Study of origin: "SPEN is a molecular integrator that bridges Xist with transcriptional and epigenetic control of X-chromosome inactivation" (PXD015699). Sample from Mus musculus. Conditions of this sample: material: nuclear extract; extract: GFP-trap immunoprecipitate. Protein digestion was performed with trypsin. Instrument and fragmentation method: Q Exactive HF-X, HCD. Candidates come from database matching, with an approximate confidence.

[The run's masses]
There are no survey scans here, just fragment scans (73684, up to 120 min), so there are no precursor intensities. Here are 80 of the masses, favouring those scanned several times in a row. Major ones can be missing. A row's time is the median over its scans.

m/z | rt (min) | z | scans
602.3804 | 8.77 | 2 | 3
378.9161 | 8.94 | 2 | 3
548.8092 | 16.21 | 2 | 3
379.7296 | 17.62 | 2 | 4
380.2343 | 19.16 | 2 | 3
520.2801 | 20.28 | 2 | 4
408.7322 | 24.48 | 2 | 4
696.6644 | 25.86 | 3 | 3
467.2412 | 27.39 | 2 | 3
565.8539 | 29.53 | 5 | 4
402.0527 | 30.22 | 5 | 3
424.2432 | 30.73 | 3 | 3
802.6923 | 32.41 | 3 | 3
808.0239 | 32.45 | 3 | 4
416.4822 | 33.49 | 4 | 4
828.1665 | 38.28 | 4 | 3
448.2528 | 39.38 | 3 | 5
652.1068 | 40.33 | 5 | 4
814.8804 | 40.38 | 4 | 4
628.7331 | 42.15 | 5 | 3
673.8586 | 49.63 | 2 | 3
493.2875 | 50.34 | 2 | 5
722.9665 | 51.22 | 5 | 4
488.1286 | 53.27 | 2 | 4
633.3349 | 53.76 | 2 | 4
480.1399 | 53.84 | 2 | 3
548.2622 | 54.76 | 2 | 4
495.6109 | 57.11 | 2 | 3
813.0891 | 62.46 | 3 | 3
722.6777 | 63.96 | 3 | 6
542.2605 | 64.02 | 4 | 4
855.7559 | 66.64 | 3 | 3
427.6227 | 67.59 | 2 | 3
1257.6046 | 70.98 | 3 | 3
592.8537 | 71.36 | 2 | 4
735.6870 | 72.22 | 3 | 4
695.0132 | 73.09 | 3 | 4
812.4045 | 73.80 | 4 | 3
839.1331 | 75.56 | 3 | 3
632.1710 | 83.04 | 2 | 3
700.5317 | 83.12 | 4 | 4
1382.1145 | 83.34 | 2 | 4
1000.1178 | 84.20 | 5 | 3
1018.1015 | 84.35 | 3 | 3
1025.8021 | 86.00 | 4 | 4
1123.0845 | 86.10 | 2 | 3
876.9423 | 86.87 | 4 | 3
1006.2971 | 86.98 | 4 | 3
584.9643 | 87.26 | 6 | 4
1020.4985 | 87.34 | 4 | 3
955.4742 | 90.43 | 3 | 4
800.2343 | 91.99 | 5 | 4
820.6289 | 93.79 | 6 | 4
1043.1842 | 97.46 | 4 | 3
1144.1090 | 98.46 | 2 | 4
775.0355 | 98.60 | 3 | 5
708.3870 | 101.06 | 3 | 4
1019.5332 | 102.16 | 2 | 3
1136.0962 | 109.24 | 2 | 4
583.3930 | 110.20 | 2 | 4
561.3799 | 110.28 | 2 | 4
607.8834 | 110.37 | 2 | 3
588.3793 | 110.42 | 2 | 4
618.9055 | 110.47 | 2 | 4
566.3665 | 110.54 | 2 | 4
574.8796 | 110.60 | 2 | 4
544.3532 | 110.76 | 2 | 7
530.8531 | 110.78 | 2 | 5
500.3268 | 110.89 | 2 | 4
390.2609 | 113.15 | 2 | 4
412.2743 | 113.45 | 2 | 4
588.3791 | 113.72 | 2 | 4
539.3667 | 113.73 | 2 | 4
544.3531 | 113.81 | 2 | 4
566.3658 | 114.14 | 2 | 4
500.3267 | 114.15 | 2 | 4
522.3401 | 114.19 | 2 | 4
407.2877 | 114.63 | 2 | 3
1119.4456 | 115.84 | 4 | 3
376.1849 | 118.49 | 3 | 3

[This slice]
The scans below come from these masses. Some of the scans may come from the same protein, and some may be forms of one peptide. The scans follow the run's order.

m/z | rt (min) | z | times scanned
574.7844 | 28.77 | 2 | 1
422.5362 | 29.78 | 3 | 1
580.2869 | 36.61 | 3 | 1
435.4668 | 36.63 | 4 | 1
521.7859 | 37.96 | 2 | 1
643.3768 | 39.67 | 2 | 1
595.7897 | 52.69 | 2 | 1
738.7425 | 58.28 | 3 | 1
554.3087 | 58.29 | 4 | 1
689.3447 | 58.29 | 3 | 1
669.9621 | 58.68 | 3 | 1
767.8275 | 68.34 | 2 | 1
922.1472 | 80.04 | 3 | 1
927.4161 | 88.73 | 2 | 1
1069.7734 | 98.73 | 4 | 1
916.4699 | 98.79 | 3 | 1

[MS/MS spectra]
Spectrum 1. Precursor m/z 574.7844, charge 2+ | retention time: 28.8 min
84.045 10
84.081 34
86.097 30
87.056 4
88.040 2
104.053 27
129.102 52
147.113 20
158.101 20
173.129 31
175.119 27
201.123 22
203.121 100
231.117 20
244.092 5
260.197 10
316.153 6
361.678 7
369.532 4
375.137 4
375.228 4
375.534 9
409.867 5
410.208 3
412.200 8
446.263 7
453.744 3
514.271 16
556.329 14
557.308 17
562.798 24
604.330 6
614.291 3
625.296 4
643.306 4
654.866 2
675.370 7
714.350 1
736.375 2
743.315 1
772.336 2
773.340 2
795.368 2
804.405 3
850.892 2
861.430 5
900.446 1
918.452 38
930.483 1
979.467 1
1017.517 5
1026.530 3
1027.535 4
Best match: MVGGEASAAVEK [99%]
Protein: CDKN2AIP N-terminal-like protein (Cdkn2aipnl, Q9D211)
Fragment annotation: a2 203.121; y1-H2O 129.102; y10 918.452; imm. K-NH3 84.081; imm. M 104.053; b2 231.117; y1 147.113; imm. E-H2O 84.045; y7 675.370; y4 446.263; y6 604.330; internal GGE 244.092; y9 861.430; y11 1017.517; y3 375.228; y8 804.405; y10-H2O 900.446

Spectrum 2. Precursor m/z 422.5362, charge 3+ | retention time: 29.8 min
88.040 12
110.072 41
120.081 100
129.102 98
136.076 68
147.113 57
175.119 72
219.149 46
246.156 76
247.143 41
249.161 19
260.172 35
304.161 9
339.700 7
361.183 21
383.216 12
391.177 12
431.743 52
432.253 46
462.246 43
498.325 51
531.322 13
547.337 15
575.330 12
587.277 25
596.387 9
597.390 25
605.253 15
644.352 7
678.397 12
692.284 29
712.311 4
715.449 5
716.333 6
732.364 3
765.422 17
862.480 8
Best match: NEGCPSFVKER [99%]
Protein: THO complex subunit 1 (Thoc1, Q8R3N6)
Fragment annotation: imm. F 120.081; y1 175.119; y7²⁺ 431.743; y3 432.253; y6 765.422; y4 531.322; y6²⁺ 383.216; y5 678.397; y2 304.161; y7 862.480; y5²⁺ 339.700

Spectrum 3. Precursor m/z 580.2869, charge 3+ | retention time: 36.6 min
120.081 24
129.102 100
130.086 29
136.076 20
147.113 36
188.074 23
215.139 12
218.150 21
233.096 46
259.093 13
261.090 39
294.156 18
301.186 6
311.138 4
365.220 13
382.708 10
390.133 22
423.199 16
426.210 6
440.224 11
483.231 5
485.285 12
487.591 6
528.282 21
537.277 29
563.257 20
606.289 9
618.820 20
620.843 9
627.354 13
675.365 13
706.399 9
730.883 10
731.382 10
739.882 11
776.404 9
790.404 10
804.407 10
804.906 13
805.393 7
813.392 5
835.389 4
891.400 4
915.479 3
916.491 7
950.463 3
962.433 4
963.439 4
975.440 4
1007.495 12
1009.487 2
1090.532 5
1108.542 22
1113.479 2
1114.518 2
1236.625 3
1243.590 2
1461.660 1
Best match: MEELKTGGEHVYFAK [99%]
Protein: THO complex subunit 1 (Thoc1, Q8R3N6)
Fragment annotation: y1-H2O 129.102; a2 233.096; b2 261.090; y1 147.113; y1-NH3 130.086; imm. F 120.081; b3 390.133; y10 1108.542; y4 528.282; y2 218.150; imm. Y 136.076; y11²⁺ 618.820; internal GEHV 423.199; y3 365.220; y5 627.354; y14²⁺ 13C 804.906; internal EE 259.093; y12²⁺ 675.365; y9 1007.495; y13²⁺ 739.882; y14²⁺ 804.407; y6²⁺ 382.708; y13-H2O²⁺ 13C 731.382; y13-H2O²⁺ 730.883; b11²⁺ 606.289; y10-H2O 1090.532; b9 975.440; internal YF 311.138; y11 1236.625; y8 950.463

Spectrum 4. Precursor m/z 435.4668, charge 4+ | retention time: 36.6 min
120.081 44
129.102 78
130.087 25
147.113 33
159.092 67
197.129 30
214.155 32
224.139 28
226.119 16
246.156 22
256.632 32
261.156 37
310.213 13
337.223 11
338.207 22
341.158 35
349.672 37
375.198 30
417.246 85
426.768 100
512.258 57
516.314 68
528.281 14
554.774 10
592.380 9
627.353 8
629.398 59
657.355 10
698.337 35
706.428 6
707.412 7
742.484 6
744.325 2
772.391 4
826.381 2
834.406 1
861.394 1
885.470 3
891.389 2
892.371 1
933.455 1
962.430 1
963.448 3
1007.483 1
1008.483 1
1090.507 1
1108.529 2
The same neutral mass as scan 3, in a different charge state and at about the same time. The peaks in common include that scan's y1, y4, y5, y9 and y10.
Best match: MEELKTGGEHVYFAK [90%]
Protein: THO complex subunit 1 (Thoc1, Q8R3N6)
Fragment annotation: y1-H2O 129.102; imm. F 120.081; y1 147.113; y1-NH3 130.087; y4 528.281; y10²⁺ 554.774; y5 627.353; y10 1108.529; y9 13C 1008.483; y9 1007.483; y8-NH3 933.455
Looks chimeric with: QLIVGVNK, 2+, precursor 435.77. Ions: y2 261.156; y4 417.246; y5 516.314; y6 629.398; y7 742.484

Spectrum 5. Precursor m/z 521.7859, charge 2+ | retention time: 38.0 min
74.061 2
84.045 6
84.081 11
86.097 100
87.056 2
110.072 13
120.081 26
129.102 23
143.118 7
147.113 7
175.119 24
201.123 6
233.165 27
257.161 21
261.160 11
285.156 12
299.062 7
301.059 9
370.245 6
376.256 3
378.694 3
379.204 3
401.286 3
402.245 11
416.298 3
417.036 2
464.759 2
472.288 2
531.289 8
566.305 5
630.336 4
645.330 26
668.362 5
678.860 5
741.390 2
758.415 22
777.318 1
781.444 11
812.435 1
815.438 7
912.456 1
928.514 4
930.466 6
Best match: GGGLLNEGAVR [99%]
Protein: Transcription factor AP-2, gamma (Tfap2c, A2APA8)
Fragment annotation: imm. L/I 86.097; y6 645.330; y1 175.119; y7 758.415; y2-NH3 257.161; b4 285.156; y4 402.245; y5 531.289; imm. E-H2O 84.045; y9 928.514; a2 87.056; y9²⁺ 464.759; y7-NH3 741.390

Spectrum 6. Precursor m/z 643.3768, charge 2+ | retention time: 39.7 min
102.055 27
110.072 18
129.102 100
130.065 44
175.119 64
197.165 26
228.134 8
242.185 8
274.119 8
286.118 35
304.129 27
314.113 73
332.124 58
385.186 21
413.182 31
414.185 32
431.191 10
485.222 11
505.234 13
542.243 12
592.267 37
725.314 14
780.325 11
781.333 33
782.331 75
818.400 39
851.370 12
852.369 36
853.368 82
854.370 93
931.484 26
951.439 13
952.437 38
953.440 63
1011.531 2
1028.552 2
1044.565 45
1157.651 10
Best match: KILIGNEELTR [99%]
Protein: THO complex subunit 1 (Thoc1, Q8R3N6)
Fragment annotation: y1 175.119; y9 1044.565; y7 818.400; imm. E 102.055; y8 931.484; y10 1157.651; b2 242.185

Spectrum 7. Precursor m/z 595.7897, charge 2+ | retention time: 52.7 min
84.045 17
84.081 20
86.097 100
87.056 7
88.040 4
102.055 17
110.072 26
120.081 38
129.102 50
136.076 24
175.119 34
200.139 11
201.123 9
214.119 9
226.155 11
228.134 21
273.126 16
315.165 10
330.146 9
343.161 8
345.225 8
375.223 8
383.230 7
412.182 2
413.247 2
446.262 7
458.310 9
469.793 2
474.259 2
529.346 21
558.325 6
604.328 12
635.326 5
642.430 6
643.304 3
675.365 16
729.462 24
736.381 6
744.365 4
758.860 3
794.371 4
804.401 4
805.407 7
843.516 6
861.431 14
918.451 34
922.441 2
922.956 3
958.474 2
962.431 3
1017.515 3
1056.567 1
Relative to scan 1, this peptide measures about 42.01 Da heavier. The peaks in common include that scan's y3, y4, y6, y7, y8, y9, y10 and y11. Moved by the same mass: scan 1's b2 to 273.126.
Best match: [Acetyl]-MVGGEASAAVEK [99%]
Protein: CDKN2AIP N-terminal-like protein (Cdkn2aipnl, Q9D211)
Fragment annotation: y1-H2O 129.102; y10 918.451; imm. K-NH3 84.081; imm. E 102.055; imm. E-H2O 84.045; y7 675.365; b2 273.126; y9 861.431; y6 604.328; b3 330.146; y3 375.223; y4 446.262; y8 804.401; y11 1017.515

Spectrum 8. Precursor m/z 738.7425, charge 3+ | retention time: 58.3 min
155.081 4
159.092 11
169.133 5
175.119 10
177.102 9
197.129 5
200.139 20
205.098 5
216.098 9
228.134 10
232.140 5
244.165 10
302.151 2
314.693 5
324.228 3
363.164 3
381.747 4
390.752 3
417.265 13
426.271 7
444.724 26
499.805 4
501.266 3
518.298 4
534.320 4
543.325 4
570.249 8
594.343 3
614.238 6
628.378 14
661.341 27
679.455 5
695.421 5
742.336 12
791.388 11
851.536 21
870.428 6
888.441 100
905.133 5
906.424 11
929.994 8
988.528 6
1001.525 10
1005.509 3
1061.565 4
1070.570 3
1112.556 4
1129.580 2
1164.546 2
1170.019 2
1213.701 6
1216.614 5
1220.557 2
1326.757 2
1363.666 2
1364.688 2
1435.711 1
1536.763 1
Best match: NIKPLLTAFSQLPGSENEKK [99%]
Protein: THO complex subunit 1 (Thoc1, Q8R3N6)
Fragment annotation: y8 888.441; y8²⁺ 444.724; b8 851.536; a2 200.139; b8-H2O²⁺ 417.265; y7 791.388; y9 1001.525; b2 228.134; internal SQ 216.098; y17²⁺ 929.994; b8²⁺ 426.271; b11 1213.701; internal PGSENE 614.238; y8-H2O 870.428; y11 1216.614; b6 679.455; b10²⁺ 543.325; b9²⁺ 499.805; y10-NH3 1112.556; b10-H2O²⁺ 534.320; b7-H2O²⁺ 381.747; internal PG 155.081; y4 518.298; y9²⁺ 501.266; b7²⁺ 390.752; internal FSQ 363.164; internal PLL 324.228; y10 1129.580

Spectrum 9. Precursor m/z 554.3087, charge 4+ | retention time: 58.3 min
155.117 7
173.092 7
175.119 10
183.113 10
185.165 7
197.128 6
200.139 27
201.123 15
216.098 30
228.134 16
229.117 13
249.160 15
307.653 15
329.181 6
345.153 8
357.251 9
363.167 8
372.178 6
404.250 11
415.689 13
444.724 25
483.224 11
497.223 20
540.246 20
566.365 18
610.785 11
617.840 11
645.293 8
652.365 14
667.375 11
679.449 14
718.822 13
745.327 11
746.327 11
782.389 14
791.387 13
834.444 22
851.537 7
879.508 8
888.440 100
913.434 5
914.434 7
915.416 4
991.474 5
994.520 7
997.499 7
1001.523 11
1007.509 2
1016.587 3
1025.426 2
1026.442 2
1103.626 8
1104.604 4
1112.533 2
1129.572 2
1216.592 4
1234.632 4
The same neutral mass as scan 8, at another charge and at about the same time. Recurring here: scan 8's b2, b6, b8, y7, y8, y8²⁺ and y9.
Best match: NIKPLLTAFSQLPGSENEKK [90%]
Protein: THO complex subunit 1 (Thoc1, Q8R3N6)
Fragment annotation: y8 888.440; a2 200.139; y8²⁺ 444.724; b5 566.365; b2 228.134; b6 679.449; y7 791.387; y3 404.250; y9 1001.523; internal FSQ 363.167; internal FSQ-H2O 345.153; b8 851.537; internal SQL 329.181

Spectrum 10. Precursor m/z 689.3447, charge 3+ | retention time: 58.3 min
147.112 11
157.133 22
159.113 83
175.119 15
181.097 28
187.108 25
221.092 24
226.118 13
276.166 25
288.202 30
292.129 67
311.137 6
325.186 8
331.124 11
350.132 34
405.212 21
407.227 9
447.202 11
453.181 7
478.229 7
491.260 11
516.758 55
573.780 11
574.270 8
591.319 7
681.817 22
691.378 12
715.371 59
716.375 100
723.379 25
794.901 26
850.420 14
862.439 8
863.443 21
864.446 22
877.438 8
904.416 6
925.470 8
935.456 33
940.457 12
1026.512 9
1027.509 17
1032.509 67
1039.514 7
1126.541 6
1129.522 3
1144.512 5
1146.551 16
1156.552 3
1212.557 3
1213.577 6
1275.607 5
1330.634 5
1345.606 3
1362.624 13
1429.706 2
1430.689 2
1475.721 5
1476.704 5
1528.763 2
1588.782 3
Best match: SVYQLLSENPPDGERFSK [99%]
Protein: THO complex subunit 1 (Thoc1, Q8R3N6)
Fragment annotation: a2 159.113; y9 1032.509; internal YQ 292.129; y9²⁺ 516.758; y8 935.456; y14²⁺ 794.901; b2 187.108; y6 723.379; y12²⁺ 681.817; internal YQL 405.212; y10 1146.551; y15-NH3²⁺ 850.420; y12 1362.624; y16²⁺ 940.457; y10²⁺ 573.780; y1 147.112; internal SEN 331.124; b4 478.229; b5 591.319; y13 1475.721; y10-NH3 1129.522; y12-NH3 1345.606; y14 1588.782
Looks chimeric with: LFTAHNNMTNYATVWASK, 3+, precursor 690.33. Ions: y4 491.260; y6 691.378; y9 1039.514; b10 1144.512

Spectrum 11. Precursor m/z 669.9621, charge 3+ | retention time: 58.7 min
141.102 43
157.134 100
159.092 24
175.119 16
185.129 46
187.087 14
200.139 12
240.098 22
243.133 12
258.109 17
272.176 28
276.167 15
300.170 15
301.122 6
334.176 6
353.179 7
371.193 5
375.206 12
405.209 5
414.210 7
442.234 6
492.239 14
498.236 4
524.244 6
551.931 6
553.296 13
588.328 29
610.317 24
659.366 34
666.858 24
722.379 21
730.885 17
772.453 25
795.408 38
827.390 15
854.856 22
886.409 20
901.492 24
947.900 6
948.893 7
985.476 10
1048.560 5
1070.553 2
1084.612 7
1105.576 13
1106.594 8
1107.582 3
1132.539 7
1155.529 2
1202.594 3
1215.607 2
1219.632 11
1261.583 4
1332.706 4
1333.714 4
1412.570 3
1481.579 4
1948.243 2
Best match: LWNLCPDNM[Oxidation]E[Dehydrated]ACKSETR [45%]; LWNLCPD[Dehydrated]NM[Oxidation]EACKSETR [40%]; something else [15%]
The fragments leave the site open.
Protein: THO complex subunit 1 (Thoc1, Q8R3N6)
Fragment annotation (best match): a2 272.176; imm. W 159.092; y15²⁺ 854.856; y1 175.119; b2 300.170; y2 276.167; y4 492.239; b3 414.210; y16²⁺ 947.900; y3 405.209; y13 1481.579

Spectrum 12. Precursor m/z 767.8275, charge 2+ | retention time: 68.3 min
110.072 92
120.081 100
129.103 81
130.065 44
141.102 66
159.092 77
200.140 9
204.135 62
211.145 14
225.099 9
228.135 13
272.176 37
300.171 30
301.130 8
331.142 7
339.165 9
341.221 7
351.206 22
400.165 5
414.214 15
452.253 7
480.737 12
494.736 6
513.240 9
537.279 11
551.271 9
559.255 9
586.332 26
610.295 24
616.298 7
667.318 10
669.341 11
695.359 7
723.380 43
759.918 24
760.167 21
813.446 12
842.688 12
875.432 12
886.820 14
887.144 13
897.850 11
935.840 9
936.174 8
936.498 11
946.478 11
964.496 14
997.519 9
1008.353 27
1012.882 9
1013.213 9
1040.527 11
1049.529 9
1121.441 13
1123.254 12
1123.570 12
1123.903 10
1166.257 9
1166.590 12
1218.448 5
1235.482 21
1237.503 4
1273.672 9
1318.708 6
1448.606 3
Best match: LWNLCPDNM[Oxidation]E[Dehydrated]ACK [20%]; LWNLCPD[Dehydrated]NM[Oxidation]EACK [15%]; something else [65%]
The fragments leave the site open.
Protein: THO complex subunit 1 (Thoc1, Q8R3N6), if the peptide is right
Fragment annotation (best match): y1-H2O 129.103; imm. W 159.092; a2 272.176; b2 300.171; y9 1008.353; y11 1235.482; b3 414.214; y10 1121.441; y11-NH3 1218.448

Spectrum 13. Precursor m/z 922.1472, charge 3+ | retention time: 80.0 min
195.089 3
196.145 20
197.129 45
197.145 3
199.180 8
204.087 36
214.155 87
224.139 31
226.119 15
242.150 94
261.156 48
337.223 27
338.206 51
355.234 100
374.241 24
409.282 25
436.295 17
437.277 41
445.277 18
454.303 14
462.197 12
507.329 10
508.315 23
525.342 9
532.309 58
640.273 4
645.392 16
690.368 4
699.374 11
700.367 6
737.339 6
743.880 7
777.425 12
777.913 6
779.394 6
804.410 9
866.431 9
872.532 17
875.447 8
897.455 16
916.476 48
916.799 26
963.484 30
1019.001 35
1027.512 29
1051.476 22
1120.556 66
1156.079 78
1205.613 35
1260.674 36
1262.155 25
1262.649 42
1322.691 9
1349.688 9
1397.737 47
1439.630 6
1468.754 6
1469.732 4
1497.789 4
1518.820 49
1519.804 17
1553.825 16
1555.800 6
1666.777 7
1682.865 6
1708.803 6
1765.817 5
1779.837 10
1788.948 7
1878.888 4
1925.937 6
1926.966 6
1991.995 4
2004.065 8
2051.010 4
Best match: QLLVAWQDQEGVHATTDNLISALNK [99%]
Protein: THO complex subunit 1 (Thoc1, Q8R3N6)
Fragment annotation: b3 355.234; b2 242.150; a2 214.155; y21²⁺ 1156.079; y20²⁺ 1120.556; y5 532.309; b3-NH3 338.206; y2 261.156; p-NH3³⁺ 916.476; y13 1397.737; y23²⁺ 13C 1262.649; b4-NH3 437.277; y12 1260.674; y22²⁺ 1205.613; y19-NH3²⁺ 1019.001; b2-H2O 224.139; y18²⁺ 963.484; y19²⁺ 1027.512; b3-H2O 337.223; y23²⁺ 1262.155; y3 374.241; b5-NH3 508.315; y4 445.277; y8 872.532; b4-H2O 436.295; y6 645.392; y15 1553.825; y17-NH3²⁺ 897.455; b4 454.303; y15²⁺ 777.425; y13²⁺ 699.374; b5-H2O 507.329; b5 525.342; b12-H2O 1349.688; b13-H2O²⁺ 743.880; b14-H2O²⁺ 779.394; y16 1682.865; y18 1925.937; y13-H2O²⁺ 690.368

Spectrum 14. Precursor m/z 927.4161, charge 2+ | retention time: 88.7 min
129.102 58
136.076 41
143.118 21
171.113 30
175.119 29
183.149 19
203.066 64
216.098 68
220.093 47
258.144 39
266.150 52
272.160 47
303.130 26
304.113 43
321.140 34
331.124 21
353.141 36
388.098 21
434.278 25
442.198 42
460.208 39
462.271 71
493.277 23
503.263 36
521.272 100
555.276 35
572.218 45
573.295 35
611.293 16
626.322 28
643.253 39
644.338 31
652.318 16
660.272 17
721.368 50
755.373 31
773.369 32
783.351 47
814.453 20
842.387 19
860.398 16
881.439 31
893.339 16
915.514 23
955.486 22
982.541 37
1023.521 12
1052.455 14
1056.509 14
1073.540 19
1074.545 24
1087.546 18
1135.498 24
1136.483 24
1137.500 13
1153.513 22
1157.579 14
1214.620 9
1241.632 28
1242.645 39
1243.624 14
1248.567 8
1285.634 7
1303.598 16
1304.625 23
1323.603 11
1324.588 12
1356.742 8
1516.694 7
Best match: SGLSDLAESLTNDTETNS [99%]
Protein: THO complex subunit 1 (Thoc1, Q8R3N6)
Fragment annotation: y2-NH3 203.066; y2 220.093; y3-NH3 304.113; b5-H2O 442.198; b5 460.208; b3 258.144; b6-H2O 555.276; b6 573.295; y3 321.140; b8 773.369; b7-H2O 626.322; y3-H2O 303.130; b11 1074.545; b10-H2O 955.486; internal TND 331.124; b9-H2O 842.387; b9 860.398; b13 1303.598; b11-H2O 1056.509

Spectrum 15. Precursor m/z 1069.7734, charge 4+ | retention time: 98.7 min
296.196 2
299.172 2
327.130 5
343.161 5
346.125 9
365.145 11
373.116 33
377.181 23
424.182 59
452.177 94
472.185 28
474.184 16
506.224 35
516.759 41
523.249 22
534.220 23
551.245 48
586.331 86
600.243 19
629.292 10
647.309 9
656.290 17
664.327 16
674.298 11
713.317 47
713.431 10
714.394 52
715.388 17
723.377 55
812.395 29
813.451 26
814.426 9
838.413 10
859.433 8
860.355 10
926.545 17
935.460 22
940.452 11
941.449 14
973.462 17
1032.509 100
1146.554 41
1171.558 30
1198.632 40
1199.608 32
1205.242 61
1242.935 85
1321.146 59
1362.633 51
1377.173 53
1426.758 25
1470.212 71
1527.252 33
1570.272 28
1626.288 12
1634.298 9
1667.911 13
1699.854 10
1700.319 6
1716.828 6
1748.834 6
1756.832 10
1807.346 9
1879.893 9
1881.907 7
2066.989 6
Compared with scan 10, the neutral mass is about 2210.05 Da heavier. Recurring here: that scan's y6, y8, y9, y9²⁺, y10, y12 and y16²⁺.
Best match: SSNYVLTDEQSLWIEDTTKSVYQLLSENPPDGERFSK [90%]
Protein: THO complex subunit 1 (Thoc1, Q8R3N6)
Fragment annotation: y9 1032.509; b4 452.177; y25²⁺ 1470.212; a4 424.182; y6 723.377; y24²⁺ 1377.173; y12 1362.633; b5 551.245; y10 1146.554; y9²⁺ 516.759; y21²⁺ 1198.632; y27²⁺ 1570.272; b5-NH3 534.220; internal NYV 377.181; a5 523.249; y8 935.460; internal TDEQ 474.184; b6 664.327; y16²⁺ 940.452; internal SNY 365.145; y15-NH3 1699.854; y7 838.413; y11-H2O²⁺ 629.292; b6-NH3 647.309; y28²⁺ 1634.298; internal TDE 346.125; y16 1879.893; y15 1716.828; b15-NH3 1748.834

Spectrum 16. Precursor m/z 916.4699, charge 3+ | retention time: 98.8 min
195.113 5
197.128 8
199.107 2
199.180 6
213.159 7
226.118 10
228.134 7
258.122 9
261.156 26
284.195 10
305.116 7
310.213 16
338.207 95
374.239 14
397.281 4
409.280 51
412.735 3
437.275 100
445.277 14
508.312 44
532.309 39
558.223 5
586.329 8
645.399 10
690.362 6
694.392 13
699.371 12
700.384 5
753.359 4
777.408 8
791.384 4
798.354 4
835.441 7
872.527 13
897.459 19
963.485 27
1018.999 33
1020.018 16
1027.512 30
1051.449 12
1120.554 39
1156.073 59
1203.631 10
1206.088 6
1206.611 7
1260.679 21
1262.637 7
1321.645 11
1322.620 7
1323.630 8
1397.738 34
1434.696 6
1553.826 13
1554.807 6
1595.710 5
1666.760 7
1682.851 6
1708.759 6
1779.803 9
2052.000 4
Compared with scan 13, this peptide measures about 17.03 Da lighter. Recurring here: that scan's y12, y13, y13²⁺, y15, y18²⁺, y19²⁺, y20²⁺ and y21²⁺. Moved by the same mass: scan 13's b3 to 338.207, b4 to 437.275, b5 to 508.312.
Best match: [Gln->pyro-Glu]-QLLVAWQDQEGVHATTDNLISALNK [99%]
Protein: THO complex subunit 1 (Thoc1, Q8R3N6)
Fragment annotation: b4 437.275; b3 338.207; y21²⁺ 1156.073; a4 409.280; b5 508.312; y20²⁺ 1120.554; y5 532.309; y13 1397.738; y19-NH3²⁺ 1018.999; y19²⁺ 1027.512; y18²⁺ 963.485; y2 261.156; y12 1260.679; y17-NH3²⁺ 897.459; a3 310.213; y3 374.239; y4 445.277; b6 694.392; y15 1553.826; y8 872.527; y13²⁺ 699.371; y6 645.399; internal LVA 284.195; internal AW 258.122; a2 197.128; internal NL 228.134; internal LV 213.159; y13-H2O²⁺ 690.362; internal LLVA 397.281

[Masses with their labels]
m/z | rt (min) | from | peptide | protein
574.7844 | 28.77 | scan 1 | MVGGEASAAVEK | Cdkn2aipnl
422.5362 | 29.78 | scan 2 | NEGCPSFVKER | Thoc1
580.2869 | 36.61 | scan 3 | MEELKTGGEHVYFAK | Thoc1
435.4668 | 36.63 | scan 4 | MEELKTGGEHVYFAK | Thoc1
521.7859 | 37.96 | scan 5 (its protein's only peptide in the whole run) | GGGLLNEGAVR | Tfap2c (rests on one peptide)
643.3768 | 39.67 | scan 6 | KILIGNEELTR | Thoc1
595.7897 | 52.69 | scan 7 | [Acetyl]-MVGGEASAAVEK | Cdkn2aipnl
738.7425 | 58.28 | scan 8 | NIKPLLTAFSQLPGSENEKK | Thoc1
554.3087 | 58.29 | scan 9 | NIKPLLTAFSQLPGSENEKK | Thoc1
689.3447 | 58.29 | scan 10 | SVYQLLSENPPDGERFSK | Thoc1
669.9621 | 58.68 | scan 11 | LWNLCPDNM[Oxidation]E[Dehydrated]ACKSETR (site uncertain) | Thoc1
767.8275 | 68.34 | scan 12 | LWNLCPDNM[Oxidation]E[Dehydrated]ACK (only a guess) | Thoc1, if the peptide is right
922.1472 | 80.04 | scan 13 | QLLVAWQDQEGVHATTDNLISALNK | Thoc1
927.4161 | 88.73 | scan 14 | SGLSDLAESLTNDTETNS | Thoc1
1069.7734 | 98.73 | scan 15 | SSNYVLTDEQSLWIEDTTKSVYQLLSENPPDGERFSK | Thoc1
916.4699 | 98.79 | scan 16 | [Gln->pyro-Glu]-QLLVAWQDQEGVHATTDNLISALNK | Thoc1

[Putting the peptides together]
- Scans 2, 3, 4, 6, 8, 9, 10, 11, 13, 14, 15 and 16: 9 peptides of THO complex subunit 1 (Thoc1, Q8R3N6). These scans cover residues 29-48, 286-300, 340-376, 393-403, 430-457 and 615-657 of its 657 residues. Scan 12 may belong here too.